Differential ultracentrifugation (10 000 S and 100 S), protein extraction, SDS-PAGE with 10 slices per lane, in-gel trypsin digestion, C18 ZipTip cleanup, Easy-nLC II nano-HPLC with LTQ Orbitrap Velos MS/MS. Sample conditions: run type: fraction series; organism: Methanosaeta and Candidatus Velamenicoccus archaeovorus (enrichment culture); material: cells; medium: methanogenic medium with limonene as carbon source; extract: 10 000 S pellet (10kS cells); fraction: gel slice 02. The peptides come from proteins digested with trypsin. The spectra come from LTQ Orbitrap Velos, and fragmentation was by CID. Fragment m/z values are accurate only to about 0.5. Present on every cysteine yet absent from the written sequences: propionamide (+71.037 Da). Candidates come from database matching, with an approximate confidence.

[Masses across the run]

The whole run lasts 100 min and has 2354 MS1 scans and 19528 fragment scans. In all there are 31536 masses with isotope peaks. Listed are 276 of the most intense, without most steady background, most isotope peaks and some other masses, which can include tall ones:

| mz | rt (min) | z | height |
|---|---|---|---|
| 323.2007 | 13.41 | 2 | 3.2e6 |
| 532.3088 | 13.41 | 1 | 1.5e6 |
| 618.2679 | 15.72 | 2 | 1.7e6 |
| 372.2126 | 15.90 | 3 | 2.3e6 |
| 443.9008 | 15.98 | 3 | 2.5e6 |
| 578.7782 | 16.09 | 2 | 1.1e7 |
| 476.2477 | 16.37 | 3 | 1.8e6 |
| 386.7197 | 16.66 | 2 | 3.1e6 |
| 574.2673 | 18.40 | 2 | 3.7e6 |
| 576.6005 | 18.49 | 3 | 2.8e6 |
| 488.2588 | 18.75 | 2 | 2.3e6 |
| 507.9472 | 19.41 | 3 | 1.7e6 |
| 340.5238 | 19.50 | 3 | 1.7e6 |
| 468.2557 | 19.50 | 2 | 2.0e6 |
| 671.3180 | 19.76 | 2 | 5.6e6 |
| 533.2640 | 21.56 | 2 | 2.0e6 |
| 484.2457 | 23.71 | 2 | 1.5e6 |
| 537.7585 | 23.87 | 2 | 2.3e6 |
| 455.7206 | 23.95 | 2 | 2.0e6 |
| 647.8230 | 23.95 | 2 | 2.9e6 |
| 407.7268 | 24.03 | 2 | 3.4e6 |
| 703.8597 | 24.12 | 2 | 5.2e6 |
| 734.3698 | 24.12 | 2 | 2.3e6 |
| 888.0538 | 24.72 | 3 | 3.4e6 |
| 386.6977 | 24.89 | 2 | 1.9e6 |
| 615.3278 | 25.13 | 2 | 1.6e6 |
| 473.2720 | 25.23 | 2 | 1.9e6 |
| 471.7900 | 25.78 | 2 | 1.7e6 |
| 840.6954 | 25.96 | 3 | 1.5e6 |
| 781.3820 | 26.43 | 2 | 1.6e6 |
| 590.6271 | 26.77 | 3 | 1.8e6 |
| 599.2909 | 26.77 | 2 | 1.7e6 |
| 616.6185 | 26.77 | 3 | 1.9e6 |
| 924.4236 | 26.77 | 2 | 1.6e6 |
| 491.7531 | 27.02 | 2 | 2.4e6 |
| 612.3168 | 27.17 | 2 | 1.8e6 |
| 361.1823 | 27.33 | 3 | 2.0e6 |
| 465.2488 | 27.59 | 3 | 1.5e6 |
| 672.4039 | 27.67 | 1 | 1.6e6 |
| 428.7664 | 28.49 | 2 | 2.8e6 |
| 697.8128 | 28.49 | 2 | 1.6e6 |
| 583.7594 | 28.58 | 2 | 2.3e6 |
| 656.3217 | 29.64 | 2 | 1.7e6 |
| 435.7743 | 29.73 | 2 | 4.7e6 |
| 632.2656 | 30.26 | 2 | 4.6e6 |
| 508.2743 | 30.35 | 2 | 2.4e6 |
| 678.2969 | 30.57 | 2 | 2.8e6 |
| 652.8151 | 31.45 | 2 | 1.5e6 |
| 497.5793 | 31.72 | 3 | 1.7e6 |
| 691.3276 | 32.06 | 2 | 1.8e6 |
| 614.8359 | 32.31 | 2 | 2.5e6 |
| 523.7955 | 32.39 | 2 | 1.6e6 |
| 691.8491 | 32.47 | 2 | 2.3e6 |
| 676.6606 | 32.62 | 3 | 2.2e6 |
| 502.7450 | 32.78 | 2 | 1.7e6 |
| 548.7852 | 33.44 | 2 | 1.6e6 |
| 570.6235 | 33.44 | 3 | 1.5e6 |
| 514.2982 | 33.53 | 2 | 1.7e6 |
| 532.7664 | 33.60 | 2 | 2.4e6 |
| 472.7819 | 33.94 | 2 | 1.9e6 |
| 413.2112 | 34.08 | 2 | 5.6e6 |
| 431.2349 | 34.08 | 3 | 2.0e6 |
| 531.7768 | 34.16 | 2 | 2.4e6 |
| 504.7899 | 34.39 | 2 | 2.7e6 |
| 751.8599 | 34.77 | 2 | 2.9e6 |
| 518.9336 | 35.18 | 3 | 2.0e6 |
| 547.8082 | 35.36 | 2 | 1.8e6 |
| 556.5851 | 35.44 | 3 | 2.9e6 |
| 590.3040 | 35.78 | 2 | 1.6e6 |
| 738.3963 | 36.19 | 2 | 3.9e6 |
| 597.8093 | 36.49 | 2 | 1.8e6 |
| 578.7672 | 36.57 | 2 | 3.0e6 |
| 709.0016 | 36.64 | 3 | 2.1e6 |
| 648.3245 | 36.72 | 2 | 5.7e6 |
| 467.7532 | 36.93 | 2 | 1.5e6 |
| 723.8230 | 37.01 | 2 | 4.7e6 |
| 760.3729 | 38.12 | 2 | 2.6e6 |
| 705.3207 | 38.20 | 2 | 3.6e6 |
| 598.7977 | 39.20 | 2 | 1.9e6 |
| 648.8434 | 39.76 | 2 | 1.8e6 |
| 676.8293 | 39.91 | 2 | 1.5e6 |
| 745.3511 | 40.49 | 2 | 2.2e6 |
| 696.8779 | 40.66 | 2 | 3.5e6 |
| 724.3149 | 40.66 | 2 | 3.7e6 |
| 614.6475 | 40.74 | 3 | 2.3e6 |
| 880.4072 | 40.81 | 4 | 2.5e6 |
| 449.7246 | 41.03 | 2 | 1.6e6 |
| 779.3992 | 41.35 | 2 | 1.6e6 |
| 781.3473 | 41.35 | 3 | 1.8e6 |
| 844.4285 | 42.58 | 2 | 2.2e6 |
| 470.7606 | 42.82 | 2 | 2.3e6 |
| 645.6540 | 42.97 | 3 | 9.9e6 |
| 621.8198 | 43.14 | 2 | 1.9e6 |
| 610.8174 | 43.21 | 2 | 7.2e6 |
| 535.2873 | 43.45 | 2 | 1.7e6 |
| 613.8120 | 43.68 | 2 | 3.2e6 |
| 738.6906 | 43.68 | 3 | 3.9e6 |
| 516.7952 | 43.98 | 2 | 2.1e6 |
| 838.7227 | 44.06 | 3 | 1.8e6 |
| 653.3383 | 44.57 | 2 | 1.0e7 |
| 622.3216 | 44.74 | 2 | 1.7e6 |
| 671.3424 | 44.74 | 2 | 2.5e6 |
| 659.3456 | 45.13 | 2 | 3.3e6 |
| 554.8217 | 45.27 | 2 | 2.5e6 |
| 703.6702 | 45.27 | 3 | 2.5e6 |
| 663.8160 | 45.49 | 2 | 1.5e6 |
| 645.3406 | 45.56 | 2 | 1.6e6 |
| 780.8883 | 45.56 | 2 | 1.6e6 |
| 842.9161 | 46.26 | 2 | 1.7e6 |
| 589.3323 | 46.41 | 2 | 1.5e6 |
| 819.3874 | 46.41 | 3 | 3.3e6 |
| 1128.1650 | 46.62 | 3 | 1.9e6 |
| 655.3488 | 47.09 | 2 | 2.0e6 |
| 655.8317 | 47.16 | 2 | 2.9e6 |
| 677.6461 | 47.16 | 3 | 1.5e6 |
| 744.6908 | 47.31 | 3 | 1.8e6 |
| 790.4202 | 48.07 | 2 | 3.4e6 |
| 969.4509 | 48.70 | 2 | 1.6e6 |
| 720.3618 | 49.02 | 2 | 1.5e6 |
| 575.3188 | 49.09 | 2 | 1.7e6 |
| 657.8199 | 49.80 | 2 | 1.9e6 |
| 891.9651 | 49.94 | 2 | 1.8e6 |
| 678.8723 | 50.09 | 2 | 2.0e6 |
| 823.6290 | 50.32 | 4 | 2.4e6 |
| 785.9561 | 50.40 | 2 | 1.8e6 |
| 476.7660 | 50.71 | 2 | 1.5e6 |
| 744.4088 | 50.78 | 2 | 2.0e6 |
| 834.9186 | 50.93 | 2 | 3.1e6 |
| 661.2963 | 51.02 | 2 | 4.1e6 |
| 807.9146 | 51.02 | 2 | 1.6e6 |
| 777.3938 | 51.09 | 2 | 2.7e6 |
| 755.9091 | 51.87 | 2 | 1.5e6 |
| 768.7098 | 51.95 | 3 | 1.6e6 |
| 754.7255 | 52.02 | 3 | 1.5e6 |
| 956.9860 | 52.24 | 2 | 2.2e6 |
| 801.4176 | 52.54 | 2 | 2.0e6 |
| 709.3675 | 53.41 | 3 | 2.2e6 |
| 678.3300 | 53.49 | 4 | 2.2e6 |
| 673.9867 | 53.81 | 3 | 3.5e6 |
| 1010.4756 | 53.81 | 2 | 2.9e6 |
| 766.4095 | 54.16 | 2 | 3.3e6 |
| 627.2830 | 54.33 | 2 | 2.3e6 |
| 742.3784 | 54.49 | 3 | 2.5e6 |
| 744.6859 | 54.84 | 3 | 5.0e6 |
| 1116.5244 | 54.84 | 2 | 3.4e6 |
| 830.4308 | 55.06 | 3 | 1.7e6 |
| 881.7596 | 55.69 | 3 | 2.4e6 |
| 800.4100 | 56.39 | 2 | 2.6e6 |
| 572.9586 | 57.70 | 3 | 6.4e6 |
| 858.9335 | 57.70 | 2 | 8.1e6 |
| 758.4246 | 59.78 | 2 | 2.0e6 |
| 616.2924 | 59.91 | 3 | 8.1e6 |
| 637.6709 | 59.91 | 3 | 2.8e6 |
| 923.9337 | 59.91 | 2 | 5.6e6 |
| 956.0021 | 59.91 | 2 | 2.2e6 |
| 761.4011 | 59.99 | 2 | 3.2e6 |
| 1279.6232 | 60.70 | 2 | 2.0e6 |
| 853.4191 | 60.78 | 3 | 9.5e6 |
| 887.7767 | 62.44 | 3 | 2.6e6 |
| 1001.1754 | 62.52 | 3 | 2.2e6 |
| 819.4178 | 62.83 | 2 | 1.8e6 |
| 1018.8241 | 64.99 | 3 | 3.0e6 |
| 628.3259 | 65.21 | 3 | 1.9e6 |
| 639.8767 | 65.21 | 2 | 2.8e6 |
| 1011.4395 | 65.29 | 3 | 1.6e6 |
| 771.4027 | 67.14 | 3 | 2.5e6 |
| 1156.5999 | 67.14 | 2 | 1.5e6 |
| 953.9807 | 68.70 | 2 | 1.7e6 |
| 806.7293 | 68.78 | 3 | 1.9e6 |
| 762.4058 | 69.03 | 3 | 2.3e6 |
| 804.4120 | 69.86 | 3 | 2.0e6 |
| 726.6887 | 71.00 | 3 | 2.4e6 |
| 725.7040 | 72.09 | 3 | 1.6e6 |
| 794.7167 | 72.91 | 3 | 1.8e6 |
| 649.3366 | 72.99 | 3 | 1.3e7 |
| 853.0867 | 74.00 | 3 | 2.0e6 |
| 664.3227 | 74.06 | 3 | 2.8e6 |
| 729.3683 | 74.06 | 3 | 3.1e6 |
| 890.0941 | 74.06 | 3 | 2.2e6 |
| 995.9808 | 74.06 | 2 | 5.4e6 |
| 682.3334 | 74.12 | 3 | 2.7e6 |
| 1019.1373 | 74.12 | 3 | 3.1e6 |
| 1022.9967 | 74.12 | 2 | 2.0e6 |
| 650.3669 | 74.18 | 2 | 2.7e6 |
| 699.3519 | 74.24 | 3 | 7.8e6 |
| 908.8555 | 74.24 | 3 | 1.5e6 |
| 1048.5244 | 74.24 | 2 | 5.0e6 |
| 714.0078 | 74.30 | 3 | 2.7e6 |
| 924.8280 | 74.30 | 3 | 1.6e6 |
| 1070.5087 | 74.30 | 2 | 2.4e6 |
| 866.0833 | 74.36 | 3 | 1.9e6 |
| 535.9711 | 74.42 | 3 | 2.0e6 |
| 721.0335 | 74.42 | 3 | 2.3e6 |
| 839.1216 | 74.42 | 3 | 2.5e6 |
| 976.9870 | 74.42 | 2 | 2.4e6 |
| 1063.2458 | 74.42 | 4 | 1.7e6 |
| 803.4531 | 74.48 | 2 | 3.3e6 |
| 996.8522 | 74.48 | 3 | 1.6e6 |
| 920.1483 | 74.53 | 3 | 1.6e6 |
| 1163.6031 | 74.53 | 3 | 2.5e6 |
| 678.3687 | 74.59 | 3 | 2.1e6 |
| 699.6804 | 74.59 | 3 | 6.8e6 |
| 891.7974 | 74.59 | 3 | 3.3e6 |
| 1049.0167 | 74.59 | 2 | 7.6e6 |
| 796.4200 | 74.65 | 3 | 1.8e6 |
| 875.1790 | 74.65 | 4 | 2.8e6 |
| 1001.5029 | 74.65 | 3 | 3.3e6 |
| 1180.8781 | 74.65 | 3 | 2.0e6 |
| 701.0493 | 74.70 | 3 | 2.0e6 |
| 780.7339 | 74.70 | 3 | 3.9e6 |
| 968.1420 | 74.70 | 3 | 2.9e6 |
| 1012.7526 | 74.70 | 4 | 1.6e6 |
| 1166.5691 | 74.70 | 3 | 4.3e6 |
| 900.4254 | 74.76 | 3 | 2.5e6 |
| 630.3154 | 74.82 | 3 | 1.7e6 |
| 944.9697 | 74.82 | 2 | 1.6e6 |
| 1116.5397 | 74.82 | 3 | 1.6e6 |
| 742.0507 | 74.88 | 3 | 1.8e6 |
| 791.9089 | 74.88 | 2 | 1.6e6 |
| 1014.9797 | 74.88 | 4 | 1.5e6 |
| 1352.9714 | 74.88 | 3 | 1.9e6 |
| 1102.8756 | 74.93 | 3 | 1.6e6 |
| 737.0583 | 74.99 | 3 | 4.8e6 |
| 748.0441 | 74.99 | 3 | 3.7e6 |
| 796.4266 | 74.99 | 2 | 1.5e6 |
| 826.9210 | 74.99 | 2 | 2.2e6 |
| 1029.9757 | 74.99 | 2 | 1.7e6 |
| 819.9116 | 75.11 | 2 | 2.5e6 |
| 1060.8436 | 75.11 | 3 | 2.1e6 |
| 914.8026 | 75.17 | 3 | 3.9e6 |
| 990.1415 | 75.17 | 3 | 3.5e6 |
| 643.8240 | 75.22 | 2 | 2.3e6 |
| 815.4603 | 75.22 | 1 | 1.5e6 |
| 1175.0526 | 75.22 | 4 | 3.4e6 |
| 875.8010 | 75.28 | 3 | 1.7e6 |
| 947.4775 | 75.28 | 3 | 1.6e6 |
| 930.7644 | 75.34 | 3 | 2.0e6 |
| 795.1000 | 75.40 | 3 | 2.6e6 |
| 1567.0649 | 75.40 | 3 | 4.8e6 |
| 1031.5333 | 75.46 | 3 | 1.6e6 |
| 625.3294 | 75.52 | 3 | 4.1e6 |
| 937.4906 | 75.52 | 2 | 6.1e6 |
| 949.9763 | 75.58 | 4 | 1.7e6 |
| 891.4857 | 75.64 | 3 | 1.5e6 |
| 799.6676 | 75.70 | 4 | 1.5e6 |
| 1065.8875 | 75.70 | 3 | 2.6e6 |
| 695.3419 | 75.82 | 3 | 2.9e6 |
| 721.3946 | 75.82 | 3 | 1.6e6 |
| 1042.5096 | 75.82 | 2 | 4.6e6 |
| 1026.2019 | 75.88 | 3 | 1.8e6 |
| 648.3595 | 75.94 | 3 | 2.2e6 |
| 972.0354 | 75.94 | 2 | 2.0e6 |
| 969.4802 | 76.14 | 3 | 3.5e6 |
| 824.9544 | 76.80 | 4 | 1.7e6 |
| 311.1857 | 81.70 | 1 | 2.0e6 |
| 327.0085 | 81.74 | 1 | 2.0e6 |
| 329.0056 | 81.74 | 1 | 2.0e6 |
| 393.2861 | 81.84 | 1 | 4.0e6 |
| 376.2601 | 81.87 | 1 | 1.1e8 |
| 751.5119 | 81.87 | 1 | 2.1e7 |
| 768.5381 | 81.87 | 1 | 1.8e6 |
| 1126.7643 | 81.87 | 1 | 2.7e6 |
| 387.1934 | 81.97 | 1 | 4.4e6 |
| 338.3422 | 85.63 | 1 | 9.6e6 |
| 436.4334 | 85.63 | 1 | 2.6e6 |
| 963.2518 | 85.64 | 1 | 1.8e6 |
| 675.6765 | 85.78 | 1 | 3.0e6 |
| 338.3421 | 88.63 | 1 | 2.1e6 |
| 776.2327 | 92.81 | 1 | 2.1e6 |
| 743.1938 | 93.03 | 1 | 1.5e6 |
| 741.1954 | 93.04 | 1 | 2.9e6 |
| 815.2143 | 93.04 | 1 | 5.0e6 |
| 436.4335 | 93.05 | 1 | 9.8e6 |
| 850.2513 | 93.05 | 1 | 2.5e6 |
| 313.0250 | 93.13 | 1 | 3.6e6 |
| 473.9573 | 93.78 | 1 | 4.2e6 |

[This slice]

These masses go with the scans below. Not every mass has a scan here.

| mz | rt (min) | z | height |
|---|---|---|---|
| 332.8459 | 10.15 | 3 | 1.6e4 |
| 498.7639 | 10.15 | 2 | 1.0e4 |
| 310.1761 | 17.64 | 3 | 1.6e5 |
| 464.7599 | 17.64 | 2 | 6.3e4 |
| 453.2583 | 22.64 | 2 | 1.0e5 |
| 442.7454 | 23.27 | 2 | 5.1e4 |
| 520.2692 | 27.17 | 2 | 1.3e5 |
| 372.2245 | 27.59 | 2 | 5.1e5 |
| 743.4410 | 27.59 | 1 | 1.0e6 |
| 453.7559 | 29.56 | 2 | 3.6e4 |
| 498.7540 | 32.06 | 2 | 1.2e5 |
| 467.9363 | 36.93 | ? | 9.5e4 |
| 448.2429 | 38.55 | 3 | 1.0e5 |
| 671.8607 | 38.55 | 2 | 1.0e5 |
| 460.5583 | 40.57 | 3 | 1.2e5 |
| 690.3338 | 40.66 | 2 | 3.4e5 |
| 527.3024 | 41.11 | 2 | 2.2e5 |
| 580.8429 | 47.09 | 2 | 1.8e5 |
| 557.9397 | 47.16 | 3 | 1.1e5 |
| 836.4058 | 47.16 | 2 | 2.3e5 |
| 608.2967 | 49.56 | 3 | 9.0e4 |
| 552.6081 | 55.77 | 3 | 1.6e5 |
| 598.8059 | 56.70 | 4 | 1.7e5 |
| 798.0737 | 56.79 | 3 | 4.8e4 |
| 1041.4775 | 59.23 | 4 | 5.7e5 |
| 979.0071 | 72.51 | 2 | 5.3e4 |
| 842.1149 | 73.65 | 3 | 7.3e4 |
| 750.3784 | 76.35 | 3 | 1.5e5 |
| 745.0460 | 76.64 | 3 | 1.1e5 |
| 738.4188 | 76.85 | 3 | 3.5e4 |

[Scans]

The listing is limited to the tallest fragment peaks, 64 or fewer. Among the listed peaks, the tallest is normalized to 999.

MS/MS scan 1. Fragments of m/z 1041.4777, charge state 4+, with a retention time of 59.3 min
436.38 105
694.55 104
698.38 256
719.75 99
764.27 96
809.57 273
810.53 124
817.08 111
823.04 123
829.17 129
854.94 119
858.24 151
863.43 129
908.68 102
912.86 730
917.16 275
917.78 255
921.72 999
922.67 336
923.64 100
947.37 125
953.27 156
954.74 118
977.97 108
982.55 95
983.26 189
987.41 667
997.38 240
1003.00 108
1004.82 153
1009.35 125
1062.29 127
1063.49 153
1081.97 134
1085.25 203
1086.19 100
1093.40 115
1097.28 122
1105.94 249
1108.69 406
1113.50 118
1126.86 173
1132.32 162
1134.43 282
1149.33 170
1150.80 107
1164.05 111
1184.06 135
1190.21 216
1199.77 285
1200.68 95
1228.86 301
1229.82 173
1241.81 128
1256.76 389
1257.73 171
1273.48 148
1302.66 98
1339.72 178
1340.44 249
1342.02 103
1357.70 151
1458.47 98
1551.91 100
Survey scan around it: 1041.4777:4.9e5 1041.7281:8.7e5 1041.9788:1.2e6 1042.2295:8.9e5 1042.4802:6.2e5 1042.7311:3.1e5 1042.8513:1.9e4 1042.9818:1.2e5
Top hit: not identified

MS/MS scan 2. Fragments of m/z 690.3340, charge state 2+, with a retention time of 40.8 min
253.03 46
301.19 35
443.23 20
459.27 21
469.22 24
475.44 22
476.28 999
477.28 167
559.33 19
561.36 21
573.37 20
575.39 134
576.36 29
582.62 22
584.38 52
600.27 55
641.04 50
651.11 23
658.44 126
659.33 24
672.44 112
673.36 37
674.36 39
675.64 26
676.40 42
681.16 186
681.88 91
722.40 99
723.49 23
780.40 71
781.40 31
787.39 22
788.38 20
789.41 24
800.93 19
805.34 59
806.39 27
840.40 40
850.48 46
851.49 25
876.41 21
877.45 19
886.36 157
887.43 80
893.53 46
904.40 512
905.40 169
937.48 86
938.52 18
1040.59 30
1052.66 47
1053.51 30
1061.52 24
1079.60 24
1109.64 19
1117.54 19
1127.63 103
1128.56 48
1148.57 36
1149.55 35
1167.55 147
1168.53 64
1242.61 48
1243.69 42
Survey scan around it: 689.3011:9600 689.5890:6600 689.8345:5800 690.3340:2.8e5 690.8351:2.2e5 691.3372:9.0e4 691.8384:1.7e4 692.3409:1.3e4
Top hit: VLDDSQM(ox)VPFGR
Probability correct: 99%
Close rivals: -
Assignments: b4 (443.23); y4-NH3 (459.27); y8++ (469.22); y4 (476.28); y4 M+1 (477.28); y5 (575.39); y5 M+1 (576.36); y10++ (584.38); b6 (658.44); b6 M+1 (659.33); precursor-H2O++ (681.16); y6 (722.40); y6 M+1 (723.49); b7-H2O (787.39); b7 (805.34); b7 M+1 (806.39); y7 (850.48); y7 M+1 (851.49); a8 (876.41); b8-H2O (886.36); b8 (904.40); b8 M+1 (905.40); y8 (937.48); y8 M+1 (938.52); y9 (1052.66); y9 M+1 (1053.51); b10 (1148.57); y10 (1167.55); y10 M+1 (1168.53)

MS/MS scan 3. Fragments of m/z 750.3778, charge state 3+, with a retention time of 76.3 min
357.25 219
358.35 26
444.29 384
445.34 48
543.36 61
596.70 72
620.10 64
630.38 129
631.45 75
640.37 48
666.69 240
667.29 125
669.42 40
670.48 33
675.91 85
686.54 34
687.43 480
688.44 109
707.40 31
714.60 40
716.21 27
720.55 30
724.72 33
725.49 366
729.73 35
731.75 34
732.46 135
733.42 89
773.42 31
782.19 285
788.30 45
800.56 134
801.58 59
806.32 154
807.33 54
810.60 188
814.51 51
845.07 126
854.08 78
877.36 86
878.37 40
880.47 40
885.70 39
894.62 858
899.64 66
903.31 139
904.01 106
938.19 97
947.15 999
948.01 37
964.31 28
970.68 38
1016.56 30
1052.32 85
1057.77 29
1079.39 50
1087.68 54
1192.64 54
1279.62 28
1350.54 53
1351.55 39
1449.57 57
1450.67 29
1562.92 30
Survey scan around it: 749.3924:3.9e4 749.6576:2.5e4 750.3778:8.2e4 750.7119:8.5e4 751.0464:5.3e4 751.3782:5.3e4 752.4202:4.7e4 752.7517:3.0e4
Top hit: M(ox)DDLESVASDLSAVLGSVSPIK
Probability correct: 99%
Close rivals: -
Assignments: y3 (357.25); y3 M+1 (358.35); y4 (444.29); y4 M+1 (445.34); y5 (543.36); b11++ (596.70); b5 (620.10); y6 (630.38); b12++ (640.37); b13-H2O++ (666.69); y7-H2O (669.42); b13++ (675.91); y7 (687.43); y7 M+1 (688.44); b6 (707.40); b14++ (725.49); b15++ (782.19); b7-H2O (788.30); y8 (800.56); y8 M+1 (801.58); b7 (806.32); b7 M+1 (807.33); b16++ (810.60); b17-H2O++ (845.07); b17++ (854.08); b8 (877.36); b8 M+1 (878.37); b18-H2O++ (894.62); y9 (899.64); b18++ (903.31); b19-H2O++ (938.19); b19++ (947.15); b9 (964.31); y10 (970.68); b21++ (1052.32); y11 (1057.77); b10 (1079.39); b11 (1192.64); b12 (1279.62); b13 (1350.54); b13 M+1 (1351.55); b14 (1449.57); b14 M+1 (1450.67)

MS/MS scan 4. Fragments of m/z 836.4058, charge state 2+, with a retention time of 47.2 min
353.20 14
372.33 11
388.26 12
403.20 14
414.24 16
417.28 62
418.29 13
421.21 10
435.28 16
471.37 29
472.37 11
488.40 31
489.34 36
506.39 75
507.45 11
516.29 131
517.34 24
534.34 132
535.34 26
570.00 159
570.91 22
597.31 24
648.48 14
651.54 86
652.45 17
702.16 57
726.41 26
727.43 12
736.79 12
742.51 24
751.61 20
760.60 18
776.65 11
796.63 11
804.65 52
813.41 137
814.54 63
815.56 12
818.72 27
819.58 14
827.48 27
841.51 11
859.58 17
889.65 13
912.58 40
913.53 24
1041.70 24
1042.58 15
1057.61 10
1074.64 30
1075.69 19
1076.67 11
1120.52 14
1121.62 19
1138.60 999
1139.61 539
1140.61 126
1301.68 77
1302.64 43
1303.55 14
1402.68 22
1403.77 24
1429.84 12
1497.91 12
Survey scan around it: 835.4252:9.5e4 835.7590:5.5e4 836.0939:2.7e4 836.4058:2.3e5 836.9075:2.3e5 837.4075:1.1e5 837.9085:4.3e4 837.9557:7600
Top hit: LGVTYPEVSEM(ox)QFR
Probability correct: 99%
Close rivals: -
Assignments: a5 (506.39); b5-H2O (516.29); b5 (534.34); b5 M+1 (535.34); y9++ (570.00); y4 (597.31); y10++ (651.54); y11++ (702.16); y5 (726.41); y5 M+1 (727.43); y6 (813.41); y6 M+1 (814.54); precursor-H2O++ (827.48); b8 (859.58); y7 (912.58); y7 M+1 (913.53); y9 (1138.60); y9 M+1 (1139.61); y10 (1301.68); y10 M+1 (1302.64); y11 (1402.68); y11 M+1 (1403.77)

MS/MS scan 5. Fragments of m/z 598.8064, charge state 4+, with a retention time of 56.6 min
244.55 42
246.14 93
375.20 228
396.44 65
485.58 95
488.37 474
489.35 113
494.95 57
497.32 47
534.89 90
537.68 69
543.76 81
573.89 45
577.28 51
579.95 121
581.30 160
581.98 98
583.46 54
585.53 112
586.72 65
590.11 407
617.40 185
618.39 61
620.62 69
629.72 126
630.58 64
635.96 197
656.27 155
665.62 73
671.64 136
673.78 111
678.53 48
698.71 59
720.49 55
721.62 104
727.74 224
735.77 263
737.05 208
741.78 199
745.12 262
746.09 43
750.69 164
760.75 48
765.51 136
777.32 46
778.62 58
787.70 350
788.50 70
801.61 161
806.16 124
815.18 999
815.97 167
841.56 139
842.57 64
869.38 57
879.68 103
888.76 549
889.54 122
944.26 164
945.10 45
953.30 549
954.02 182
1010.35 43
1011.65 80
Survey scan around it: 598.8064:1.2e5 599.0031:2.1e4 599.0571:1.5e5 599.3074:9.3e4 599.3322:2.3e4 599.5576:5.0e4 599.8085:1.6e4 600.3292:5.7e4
Top hit: LVKEDAYTSIHIEEFELEAR
Probability correct: 99%
Close rivals: -
Assignments: y2 (246.14); y3 (375.20); y4 (488.37); y4 M+1 (489.35); b14+++ (543.76); y14+++ (579.95); b5 (585.53); y5 (617.40); y5 M+1 (618.39); b6 (656.27); y12++ (737.05); b13++ (750.69); y13++ (787.70); b14-H2O++ (806.16); b14++ (815.18); b15-H2O++ (879.68); b15++ (888.76); b16++ (953.30)

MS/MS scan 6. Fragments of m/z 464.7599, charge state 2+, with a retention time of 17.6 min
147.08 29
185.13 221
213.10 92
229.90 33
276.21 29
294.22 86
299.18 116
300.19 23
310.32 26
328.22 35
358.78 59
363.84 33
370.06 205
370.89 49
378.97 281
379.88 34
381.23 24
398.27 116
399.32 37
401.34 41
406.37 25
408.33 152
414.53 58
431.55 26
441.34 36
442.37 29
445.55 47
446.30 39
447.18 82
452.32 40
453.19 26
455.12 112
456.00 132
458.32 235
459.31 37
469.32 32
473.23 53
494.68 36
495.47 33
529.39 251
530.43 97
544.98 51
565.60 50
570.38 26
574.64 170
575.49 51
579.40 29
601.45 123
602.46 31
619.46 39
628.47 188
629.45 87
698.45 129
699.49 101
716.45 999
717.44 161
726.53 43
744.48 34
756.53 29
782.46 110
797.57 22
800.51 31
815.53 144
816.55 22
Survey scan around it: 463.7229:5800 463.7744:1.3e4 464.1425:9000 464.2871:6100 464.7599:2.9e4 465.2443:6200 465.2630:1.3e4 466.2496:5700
Top hit: LVDKYYK
Probability correct: 99%
Close rivals: -
Assignments: y1 (147.08); a2 (185.13); b2 (213.10); b3 (328.22); y5++ (358.78); y6++ (408.33); precursor-H2O++ (456.00); y3 (473.23); y4 (601.45); b5 (619.46); y5-H2O (698.45); y5 (716.45); y5 M+1 (717.44); b6 (782.46); y6-H2O (797.57); y6 (815.53); y6 M+1 (816.55)

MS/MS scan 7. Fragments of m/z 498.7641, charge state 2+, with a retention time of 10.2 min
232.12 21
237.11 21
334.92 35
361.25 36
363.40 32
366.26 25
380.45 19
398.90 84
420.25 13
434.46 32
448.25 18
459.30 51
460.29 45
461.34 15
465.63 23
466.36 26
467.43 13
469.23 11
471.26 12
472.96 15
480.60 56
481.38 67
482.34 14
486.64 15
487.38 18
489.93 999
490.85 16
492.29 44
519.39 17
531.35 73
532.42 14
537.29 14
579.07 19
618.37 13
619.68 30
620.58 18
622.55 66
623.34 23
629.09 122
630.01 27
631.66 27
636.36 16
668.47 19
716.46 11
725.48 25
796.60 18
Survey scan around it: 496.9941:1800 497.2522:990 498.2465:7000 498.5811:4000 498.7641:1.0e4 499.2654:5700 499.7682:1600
Top hit: EAAGHAVSVR
Probability correct: 99%
Close rivals: -
Assignments: y3 (361.25); y7++ (363.40); y8++ (398.90); y9++ (434.46); y4 (460.29); y4 M+1 (461.34); b5 (466.36); precursor-H2O++ (489.93); y5 (531.35); y5 M+1 (532.42); y7 (725.48)

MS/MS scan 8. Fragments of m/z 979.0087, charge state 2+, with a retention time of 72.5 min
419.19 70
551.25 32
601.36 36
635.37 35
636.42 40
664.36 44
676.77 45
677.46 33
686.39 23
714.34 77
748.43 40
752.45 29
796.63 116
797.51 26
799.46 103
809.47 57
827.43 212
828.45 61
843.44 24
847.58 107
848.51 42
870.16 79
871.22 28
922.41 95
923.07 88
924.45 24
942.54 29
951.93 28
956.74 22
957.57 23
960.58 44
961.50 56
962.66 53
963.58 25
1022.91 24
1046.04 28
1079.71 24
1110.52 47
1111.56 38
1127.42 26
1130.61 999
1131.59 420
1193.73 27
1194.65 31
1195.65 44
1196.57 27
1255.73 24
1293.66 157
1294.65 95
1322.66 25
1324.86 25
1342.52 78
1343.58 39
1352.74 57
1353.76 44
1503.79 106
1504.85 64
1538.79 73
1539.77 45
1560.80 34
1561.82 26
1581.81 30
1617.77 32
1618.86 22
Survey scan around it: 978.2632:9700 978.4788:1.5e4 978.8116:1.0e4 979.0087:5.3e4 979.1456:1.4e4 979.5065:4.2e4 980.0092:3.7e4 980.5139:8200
Top hit: LPEGGPLYPADVLTDFPR
Probability correct: 99%
Close rivals: -
Assignments: y3 (419.19); b6 (551.25); y5 (635.37); a7 (636.42); b7 (664.36); y6 (748.43); y13++ (752.45); a8 (799.46); b8 (827.43); b8 M+1 (828.45); y7 (847.58); y7 M+1 (848.51); y17++ (922.41); b9 (924.45); b11 (1110.52); b11 M+1 (1111.56); y10 (1130.61); y10 M+1 (1131.59); y11 (1293.66); y11 M+1 (1294.65); b13 (1322.66); y13 (1503.79); y13 M+1 (1504.85); b15 (1538.79); b15 M+1 (1539.77); y14 (1560.80); y14 M+1 (1561.82); y15 (1617.77); y15 M+1 (1618.86)

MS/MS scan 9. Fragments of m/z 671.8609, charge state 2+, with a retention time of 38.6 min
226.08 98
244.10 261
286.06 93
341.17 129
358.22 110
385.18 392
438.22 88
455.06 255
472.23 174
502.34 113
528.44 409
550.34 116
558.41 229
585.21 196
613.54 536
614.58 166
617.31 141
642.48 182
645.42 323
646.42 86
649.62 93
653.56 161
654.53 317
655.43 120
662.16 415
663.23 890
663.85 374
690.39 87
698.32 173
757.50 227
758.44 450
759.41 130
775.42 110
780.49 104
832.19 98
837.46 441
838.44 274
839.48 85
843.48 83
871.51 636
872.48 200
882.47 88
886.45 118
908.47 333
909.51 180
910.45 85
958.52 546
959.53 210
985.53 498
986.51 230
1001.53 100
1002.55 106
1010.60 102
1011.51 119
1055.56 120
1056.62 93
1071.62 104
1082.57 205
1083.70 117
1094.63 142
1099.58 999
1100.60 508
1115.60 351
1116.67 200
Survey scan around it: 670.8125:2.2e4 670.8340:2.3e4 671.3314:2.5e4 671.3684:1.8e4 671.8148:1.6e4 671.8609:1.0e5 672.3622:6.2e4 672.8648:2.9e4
Top hit: RLDMELINNPK
Probability correct: 99%
Close rivals: -
Assignments: y2-H2O (226.08); y2 (244.10); y3-NH3 (341.17); y3 (358.22); b3 (385.18); y4 (472.23); a5 (617.31); b5 (645.42); b5 M+1 (646.42); precursor-H2O++ (663.23); y6 (698.32); b6 (758.44); b6 M+1 (759.41); a7 (843.48); b7 (871.51); b7 M+1 (872.48); y8 (958.52); y8 M+1 (959.53); b8 (985.53); b8 M+1 (986.51); y9-H2O (1055.56); y9-H2O M+1 (1056.62); a9 (1071.62); b9-NH3 (1082.57); b9-NH3 M+1 (1083.70); b9 (1099.58); b9 M+1 (1100.60)

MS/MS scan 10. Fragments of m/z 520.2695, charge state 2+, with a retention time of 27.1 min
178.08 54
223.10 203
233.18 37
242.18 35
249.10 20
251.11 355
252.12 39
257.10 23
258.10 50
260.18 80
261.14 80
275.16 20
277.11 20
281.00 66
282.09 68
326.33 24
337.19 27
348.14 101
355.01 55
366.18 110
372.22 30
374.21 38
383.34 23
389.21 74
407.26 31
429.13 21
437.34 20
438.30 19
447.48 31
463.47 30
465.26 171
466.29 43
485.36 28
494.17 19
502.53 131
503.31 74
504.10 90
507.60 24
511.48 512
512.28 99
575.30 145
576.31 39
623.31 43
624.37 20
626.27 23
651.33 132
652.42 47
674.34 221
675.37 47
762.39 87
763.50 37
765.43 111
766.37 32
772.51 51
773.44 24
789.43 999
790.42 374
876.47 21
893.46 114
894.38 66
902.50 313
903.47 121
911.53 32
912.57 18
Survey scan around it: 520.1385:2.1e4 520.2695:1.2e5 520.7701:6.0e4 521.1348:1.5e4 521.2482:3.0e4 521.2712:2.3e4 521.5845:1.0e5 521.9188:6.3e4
Top hit: HLDVWNQK
Probability correct: 99%
Close rivals: -
Assignments: a2 (223.10); b2-H2O (233.18); b2 (251.11); y2-H2O (257.10); y2-NH3 (258.10); y2 (275.16); b3-H2O (348.14); b3 (366.18); y3-NH3 (372.22); y3 (389.21); b4 (465.26); b4 M+1 (466.29); precursor-H2O++ (511.48); y4 (575.30); y4 M+1 (576.31); a5 (623.31); b5 (651.33); b5 M+1 (652.42); y5 (674.34); y5 M+1 (675.37); b6 (765.43); b6 M+1 (766.37); y6 (789.43); y6 M+1 (790.42); b7-NH3 (876.47); b7 (893.46); b7 M+1 (894.38); y7 (902.50); y7 M+1 (903.47)

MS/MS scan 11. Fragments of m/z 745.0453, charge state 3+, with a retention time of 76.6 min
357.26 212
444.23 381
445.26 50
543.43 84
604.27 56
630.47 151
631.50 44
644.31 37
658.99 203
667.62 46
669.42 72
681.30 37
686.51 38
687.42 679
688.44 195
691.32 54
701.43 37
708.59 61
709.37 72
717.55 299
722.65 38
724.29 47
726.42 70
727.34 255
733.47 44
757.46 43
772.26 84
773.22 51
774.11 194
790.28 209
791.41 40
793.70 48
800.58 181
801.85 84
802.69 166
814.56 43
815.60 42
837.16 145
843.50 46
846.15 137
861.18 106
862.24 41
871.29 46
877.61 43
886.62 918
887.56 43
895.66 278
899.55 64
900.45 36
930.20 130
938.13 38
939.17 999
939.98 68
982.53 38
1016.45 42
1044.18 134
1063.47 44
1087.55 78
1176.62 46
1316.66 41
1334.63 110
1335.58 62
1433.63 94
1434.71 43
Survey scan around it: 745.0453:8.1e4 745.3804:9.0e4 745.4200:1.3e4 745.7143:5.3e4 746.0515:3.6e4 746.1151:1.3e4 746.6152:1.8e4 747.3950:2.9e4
Relative to scan 3, the neutral mass is about 16.00 Da lighter. Shared peaks include scan 3's y3, y4, y5, y6, y7, y8 and y9. Moved by the same mass: that scan's b5 to 604.27, b6 to 691.32, b7 to 790.28, b8 to 861.18, b10 to 1063.47.
Top hit: MDDLESVASDLSAVLGSVSPIK
Probability correct: 99%
Close rivals: -
Assignments: y3 (357.26); y4 (444.23); y4 M+1 (445.26); y5 (543.43); b5 (604.27); y6 (630.47); y6 M+1 (631.50); b13-H2O++ (658.99); y7-H2O (669.42); y7 (687.42); y7 M+1 (688.44); b6 (691.32); b14++ (717.55); y15++ (722.65); y16++ or b7-H2O (772.26); b15++ (774.11); b7 (790.28); b7 M+1 (791.41); y8 (800.58); b16++ (802.69); b17-H2O++ (837.16); b17++ (846.15); b8 (861.18); b8 M+1 (862.24); b18-H2O++ (886.62); b18++ (895.66); y9 (899.55); y9 M+1 (900.45); b19-H2O++ or b9-H2O (930.20); b19++ (939.17); b21++ (1044.18); b10 (1063.47); b11 (1176.62); b13-H2O (1316.66); b13 (1334.63); b13 M+1 (1335.58); b14 (1433.63); b14 M+1 (1434.71)

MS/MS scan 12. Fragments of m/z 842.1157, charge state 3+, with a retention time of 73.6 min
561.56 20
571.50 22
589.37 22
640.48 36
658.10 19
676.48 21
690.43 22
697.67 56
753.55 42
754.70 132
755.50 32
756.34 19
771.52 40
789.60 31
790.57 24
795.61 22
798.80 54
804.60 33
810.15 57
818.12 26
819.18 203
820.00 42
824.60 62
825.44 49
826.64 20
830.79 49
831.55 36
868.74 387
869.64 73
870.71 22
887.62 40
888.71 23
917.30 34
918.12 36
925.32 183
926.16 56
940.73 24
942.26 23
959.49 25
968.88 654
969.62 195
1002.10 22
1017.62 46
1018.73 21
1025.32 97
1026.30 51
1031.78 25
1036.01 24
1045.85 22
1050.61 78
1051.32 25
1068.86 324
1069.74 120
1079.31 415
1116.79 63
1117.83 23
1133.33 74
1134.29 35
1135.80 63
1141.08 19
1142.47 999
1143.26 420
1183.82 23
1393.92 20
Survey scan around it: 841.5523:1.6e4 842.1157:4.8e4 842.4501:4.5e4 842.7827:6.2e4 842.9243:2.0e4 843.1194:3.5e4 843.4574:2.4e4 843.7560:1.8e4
Top hit: IQFSLSIVENPIDGADSVELLHK
Probability correct: 99%
Close rivals: -
Assignments: b5 (589.37); b6 (676.48); y14++ (754.70); b7-H2O (771.52); b7 (789.60); y15++ (819.18); y16++ (868.74); y17++ (925.32); y18++ (968.88); b9 (1017.62); b9 M+1 (1018.73); y19++ (1025.32); y10-H2O (1050.61); y20++ (1068.86); y21++ (1142.47); y13 (1393.92)

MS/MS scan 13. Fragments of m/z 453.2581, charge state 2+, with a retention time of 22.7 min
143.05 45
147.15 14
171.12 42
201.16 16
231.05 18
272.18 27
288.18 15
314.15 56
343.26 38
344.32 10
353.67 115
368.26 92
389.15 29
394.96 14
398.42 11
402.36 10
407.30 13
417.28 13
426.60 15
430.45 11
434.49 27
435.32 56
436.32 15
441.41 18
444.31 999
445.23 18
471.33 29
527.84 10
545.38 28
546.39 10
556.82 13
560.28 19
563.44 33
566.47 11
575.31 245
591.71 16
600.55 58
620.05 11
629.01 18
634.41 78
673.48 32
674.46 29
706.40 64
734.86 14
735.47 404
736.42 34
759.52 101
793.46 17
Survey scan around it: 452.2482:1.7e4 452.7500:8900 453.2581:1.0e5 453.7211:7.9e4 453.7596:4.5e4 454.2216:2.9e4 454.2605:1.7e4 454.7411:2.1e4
Top hit: GITYQPVK
Probability correct: 99%
Close rivals: -
Assignments: a2 (143.05); b2 (171.12); b3 (272.18); y3 (343.26); y6++ (368.26); b4 (435.32); b4 M+1 (436.32); precursor-H2O++ (444.31); y4 (471.33); b5-H2O (545.38); b5 (563.44); y5 (634.41); y6 (735.47); y6 M+1 (736.42); b7 (759.52)

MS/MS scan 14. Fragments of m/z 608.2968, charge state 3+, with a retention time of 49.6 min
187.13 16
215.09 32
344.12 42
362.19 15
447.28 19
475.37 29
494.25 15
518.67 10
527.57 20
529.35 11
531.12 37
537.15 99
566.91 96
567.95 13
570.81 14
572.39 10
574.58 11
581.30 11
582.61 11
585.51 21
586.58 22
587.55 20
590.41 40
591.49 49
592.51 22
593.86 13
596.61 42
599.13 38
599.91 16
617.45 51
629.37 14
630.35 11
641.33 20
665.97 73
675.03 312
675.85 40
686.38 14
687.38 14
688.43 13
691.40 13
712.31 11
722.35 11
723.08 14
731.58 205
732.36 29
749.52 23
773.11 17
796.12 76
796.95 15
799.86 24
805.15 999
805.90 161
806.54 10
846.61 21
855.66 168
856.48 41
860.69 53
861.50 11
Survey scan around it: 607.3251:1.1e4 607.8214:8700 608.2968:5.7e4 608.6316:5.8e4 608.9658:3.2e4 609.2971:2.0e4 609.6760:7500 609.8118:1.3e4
Top hit: ITFLDTPGHEAFTAM(ox)R
Probability correct: 99%
Close rivals: -
Assignments: b2 (215.09); b4 (475.37); y14+++ (537.15); y10++ (566.91); b5 (590.41); y11++ (617.45); y5 (641.33); y12++ (675.03); y13++ (731.58); y14++ (805.15); y15++ (855.66)

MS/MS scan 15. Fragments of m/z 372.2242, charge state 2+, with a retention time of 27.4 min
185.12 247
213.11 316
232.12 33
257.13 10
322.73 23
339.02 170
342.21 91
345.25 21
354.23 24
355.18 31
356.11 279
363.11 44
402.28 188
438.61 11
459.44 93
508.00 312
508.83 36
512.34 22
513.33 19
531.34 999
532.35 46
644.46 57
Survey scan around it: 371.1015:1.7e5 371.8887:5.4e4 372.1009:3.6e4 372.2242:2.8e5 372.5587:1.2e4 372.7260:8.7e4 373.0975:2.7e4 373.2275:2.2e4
Top hit: VLEGLGR
Probability correct: 99%
Close rivals: -
Assignments: a2 (185.12); b2 (213.11); y2 (232.12); y6++ (322.73); b3 (342.21); y3 (345.25); y4 (402.28); b5 (512.34); y5 (531.34); y5 M+1 (532.35); y6 (644.46)

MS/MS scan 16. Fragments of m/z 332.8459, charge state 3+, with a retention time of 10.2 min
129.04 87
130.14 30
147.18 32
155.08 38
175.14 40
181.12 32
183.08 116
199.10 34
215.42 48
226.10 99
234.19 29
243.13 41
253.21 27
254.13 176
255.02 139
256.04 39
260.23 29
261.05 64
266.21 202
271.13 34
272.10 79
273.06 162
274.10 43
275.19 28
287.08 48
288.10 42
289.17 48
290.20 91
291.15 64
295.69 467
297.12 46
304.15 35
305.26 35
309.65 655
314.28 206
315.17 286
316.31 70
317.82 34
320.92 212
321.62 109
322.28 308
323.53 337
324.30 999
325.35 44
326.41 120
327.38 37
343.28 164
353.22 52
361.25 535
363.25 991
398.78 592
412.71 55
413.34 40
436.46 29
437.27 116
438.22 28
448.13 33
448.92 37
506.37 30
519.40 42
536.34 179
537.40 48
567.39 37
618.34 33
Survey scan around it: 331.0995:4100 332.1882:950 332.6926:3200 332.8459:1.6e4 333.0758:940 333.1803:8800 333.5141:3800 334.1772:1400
The same neutral mass as scan 7, in a different charge state and at about the same time. Shared peaks include that scan's y3, y7++ and y8++.
Top hit: EAAGHAVSVR
Probability correct: 99%
Close rivals: -
Assignments: y1 (175.14); b2-H2O (183.08); b3-H2O (254.13); y5++ or y8+++ (266.21); b3 (272.10); y9+++ (290.20); b7-H2O++ (309.65); y3-H2O (343.28); y3 (361.25); y7++ (363.25); y8++ (398.78)

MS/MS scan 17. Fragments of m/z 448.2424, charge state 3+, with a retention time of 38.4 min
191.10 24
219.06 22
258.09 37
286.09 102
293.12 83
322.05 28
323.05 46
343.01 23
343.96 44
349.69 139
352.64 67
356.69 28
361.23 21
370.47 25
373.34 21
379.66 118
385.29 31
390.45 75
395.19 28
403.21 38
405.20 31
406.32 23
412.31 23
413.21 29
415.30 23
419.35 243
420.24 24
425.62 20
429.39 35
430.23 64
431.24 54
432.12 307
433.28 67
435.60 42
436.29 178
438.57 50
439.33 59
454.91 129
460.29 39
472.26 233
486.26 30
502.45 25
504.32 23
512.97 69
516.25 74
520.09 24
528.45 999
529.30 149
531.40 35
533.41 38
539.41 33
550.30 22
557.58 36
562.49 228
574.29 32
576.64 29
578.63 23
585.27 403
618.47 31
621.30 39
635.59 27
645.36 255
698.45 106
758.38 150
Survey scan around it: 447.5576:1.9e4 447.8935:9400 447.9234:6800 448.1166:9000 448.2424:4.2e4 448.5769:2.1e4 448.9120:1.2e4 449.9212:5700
The same neutral mass as scan 9, at another charge and at about the same time. Recurring here: scan 9's b3, b5, b6, y4 and y6.
Top hit: RLDMELINNPK
Probability correct: 98%
Close rivals: -
Assignments: y5++ (293.12); y6++ (349.69); b6++ (379.66); b3 (385.29); b7++ (436.29); y4 (472.26); b4 (516.25); y9-H2O++ (528.45); b9++ (550.30); y5 (585.27); b5 (645.36); y6 (698.45); b6 (758.38)

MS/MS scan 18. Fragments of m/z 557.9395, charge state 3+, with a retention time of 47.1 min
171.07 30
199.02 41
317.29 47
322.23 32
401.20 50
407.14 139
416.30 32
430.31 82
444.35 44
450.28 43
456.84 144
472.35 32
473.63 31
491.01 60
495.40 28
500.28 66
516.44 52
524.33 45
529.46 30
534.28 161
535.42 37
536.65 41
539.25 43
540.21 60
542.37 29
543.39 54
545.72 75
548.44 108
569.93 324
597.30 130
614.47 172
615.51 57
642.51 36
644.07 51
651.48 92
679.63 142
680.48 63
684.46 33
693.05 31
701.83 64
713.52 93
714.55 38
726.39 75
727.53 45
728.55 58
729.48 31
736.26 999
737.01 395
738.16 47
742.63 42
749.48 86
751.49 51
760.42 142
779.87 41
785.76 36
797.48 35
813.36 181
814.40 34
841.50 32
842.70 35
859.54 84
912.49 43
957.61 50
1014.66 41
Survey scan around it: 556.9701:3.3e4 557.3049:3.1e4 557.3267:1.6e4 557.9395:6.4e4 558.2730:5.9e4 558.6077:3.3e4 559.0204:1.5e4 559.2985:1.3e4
Same neutral mass as scan 4, at another charge and at about the same time. Recurring here: that scan's b8, y4, y5, y6, y7, y9++, y10++ and y11++.
Top hit: LGVTYPEVSEM(ox)QFR
Probability correct: 99%
Close rivals: -
Assignments: b2 (171.07); y2 (322.23); y6++ (407.14); b8++ (430.31); y3 (450.28); y7++ (456.84); b5 (534.28); b5 M+1 (535.42); y9++ (569.93); y4 (597.30); y10++ (651.48); y11++ (701.83); y5 (726.39); y5 M+1 (727.53); b13++ (749.48); y12++ (751.49); b7 (760.42); y13++ (779.87); y6 (813.36); y6 M+1 (814.40); b8-H2O (841.50); b8 (859.54); y7 (912.49)

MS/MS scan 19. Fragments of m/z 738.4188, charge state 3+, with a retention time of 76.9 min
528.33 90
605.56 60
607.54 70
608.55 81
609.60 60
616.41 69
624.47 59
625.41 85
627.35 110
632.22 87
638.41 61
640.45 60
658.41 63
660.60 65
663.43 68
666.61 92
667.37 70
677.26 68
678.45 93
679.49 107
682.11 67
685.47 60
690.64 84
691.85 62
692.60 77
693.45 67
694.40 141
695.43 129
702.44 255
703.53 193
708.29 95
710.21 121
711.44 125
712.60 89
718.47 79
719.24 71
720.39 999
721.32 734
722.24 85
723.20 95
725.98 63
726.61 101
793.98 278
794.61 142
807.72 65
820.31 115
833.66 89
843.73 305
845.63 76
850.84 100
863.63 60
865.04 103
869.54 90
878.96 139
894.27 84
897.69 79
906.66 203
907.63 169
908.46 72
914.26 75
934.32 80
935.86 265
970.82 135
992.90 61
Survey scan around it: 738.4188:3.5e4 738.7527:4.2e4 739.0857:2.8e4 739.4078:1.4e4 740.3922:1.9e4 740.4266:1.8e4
Top hit: DDILAVPLISDDIIGYIIVR
Probability correct: 90%
Close rivals: -
Assignments: b5 (528.33); b6 (627.35); y5 (663.43); y6-H2O (702.44); y6 (720.39); y14++ (793.98); y7 (833.66); y15++ (843.73); y16++ (878.96); y17++ (935.86); b18++ (970.82)

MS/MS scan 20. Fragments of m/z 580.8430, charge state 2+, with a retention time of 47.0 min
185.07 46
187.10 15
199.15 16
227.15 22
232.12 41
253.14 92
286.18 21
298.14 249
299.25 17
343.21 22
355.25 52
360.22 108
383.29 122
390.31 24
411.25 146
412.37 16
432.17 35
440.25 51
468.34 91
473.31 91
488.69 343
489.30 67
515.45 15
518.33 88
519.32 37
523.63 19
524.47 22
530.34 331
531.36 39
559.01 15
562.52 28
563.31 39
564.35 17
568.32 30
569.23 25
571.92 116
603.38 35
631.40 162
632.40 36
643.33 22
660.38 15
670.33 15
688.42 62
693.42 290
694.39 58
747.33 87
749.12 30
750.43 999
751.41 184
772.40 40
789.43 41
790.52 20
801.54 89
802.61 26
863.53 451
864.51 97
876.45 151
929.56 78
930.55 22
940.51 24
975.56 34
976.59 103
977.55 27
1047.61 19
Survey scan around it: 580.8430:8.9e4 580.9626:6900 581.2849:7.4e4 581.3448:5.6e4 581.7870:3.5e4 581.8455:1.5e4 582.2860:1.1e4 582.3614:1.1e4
Top hit: IAIIGYGIQGR
Probability correct: 99%
Close rivals: -
Assignments: b2 (185.07); y2 (232.12); b3 (298.14); y3-NH3 (343.21); y3 (360.22); a4 (383.29); b4 (411.25); b4 M+1 (412.37); b5 (468.34); y4 (473.31); y9++ (488.69); y10++ (524.47); y5 (530.34); y5 M+1 (531.36); precursor-H2O++ (571.92); a6 (603.38); b6 (631.40); b6 M+1 (632.40); b7 (688.42); y6 (693.42); y6 M+1 (694.39); y7 (750.43); y7 M+1 (751.41); b8 (801.54); b8 M+1 (802.61); y8 (863.53); y8 M+1 (864.51); b9 (929.56); b9 M+1 (930.55); y9 (976.59); y9 M+1 (977.55)

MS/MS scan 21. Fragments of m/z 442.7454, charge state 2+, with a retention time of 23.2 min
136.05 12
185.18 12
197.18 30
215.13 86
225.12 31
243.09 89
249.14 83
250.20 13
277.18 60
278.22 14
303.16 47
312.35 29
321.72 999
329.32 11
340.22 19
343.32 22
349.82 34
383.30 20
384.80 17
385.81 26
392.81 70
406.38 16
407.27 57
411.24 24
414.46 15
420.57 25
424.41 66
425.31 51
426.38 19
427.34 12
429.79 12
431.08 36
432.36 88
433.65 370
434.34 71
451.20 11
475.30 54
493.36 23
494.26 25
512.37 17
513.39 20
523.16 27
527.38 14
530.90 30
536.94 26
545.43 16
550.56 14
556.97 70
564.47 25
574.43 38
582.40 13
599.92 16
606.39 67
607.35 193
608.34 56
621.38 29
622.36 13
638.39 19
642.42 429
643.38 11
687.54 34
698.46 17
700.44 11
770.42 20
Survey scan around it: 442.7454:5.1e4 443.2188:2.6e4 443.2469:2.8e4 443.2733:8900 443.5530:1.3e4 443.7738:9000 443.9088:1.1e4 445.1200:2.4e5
Top hit: EIPIEQR
Probability correct: 55%
Close rivals: -
Assignments: a2 (215.13); b2-H2O (225.12); b2 (243.09); y2 (303.16); a3 (312.35); y5++ (321.72); y3 (432.36); precursor-H2O++ (433.65); y5 (642.42); y5 M+1 (643.38)

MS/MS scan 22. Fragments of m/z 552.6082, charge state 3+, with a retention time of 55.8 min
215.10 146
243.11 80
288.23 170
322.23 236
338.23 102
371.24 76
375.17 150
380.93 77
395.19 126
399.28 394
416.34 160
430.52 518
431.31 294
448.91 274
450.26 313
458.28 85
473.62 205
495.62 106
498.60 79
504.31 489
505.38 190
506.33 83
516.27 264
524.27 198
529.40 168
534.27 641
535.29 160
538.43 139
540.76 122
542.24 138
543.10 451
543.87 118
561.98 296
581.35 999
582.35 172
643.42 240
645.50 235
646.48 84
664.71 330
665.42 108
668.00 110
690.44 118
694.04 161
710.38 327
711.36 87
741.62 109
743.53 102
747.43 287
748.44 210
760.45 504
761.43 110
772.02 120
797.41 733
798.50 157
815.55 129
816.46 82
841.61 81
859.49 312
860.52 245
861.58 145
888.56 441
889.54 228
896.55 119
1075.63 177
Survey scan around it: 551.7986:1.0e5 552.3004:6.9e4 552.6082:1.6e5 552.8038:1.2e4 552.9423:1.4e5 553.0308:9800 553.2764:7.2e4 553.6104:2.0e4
Compared with scan 18, this peptide measures about 15.99 Da lighter. Shared peaks include scan 18's b5, b7, b8, b8++, y2 and y3. Shifted by that mass, divided by the ion's charge: that scan's b13++ to 741.62, y4 to 581.35, y5 to 710.38, y6 to 797.41, y6++ to 399.28.
Top hit: LGVTYPEVSEMQFR
Probability correct: 99%
Close rivals: -
Assignments: y2 (322.23); b4 (371.24); b7++ (380.93); y6++ (399.28); b8++ (430.52); y7++ (448.91); y3 (450.26); b10-H2O++ (529.40); b5 (534.27); b5 M+1 (535.29); b10++ (538.43); y9++ (561.98); y4 (581.35); y4 M+1 (582.35); y10++ (643.42); b12++ (668.00); y11++ (694.04); y5 (710.38); y5 M+1 (711.36); b13++ (741.62); y12++ (743.53); b7 (760.45); b7 M+1 (761.43); y13++ (772.02); y6 (797.41); y6 M+1 (798.50); b8 (859.49); y7 (896.55); b10 (1075.63)

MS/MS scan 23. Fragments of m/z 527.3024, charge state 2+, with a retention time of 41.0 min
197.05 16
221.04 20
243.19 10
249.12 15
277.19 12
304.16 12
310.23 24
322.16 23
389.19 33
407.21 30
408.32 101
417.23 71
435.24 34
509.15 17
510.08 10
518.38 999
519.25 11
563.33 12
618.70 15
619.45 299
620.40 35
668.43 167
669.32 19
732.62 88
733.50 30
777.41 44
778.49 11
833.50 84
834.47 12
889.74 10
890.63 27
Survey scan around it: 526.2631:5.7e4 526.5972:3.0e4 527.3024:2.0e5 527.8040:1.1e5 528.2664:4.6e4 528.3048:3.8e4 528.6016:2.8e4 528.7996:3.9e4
Top hit: YGTIPIVYK
Probability correct: 99%
Close rivals: -
Assignments: b2 (221.04); b3-H2O (304.16); y2 (310.23); b3 (322.16); a4 (407.21); y7-H2O++ (408.32); b4-H2O (417.23); b4 (435.24); precursor-H2O++ (518.38); y5 (619.45); y5 M+1 (620.40); y6 (732.62); y6 M+1 (733.50); y7 (833.50); y7 M+1 (834.47); y8 (890.63)

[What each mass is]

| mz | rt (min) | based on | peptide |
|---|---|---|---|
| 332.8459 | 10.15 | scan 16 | EAAGHAVSVR |
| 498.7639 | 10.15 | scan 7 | EAAGHAVSVR |
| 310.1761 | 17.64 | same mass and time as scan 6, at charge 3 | LVDKYYK |
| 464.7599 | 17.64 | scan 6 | LVDKYYK |
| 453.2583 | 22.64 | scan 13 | GITYQPVK |
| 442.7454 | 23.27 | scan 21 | EIPIEQR (uncertain) |
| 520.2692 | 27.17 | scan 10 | HLDVWNQK |
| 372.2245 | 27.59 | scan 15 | VLEGLGR |
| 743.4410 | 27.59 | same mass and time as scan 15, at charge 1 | VLEGLGR |
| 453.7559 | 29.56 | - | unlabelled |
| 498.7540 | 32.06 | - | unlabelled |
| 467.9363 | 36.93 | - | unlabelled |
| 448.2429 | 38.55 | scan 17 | RLDMELINNPK |
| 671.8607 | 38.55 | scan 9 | RLDMELINNPK |
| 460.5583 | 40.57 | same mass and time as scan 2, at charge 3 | VLDDSQM(ox)VPFGR |
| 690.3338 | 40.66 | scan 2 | VLDDSQM(ox)VPFGR |
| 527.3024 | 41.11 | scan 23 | YGTIPIVYK |
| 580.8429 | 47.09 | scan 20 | IAIIGYGIQGR |
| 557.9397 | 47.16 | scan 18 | LGVTYPEVSEM(ox)QFR |
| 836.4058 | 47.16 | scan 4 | LGVTYPEVSEM(ox)QFR |
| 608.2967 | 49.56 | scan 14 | ITFLDTPGHEAFTAM(ox)R |
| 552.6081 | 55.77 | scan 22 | LGVTYPEVSEMQFR |
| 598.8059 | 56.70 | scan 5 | LVKEDAYTSIHIEEFELEAR |
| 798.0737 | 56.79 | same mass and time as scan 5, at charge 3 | LVKEDAYTSIHIEEFELEAR |
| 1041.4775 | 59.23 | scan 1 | unlabelled |
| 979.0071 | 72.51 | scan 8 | LPEGGPLYPADVLTDFPR |
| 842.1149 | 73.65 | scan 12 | IQFSLSIVENPIDGADSVELLHK |
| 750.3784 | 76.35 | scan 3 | M(ox)DDLESVASDLSAVLGSVSPIK |
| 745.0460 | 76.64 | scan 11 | MDDLESVASDLSAVLGSVSPIK |
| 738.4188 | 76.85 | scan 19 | DDILAVPLISDDIIGYIIVR |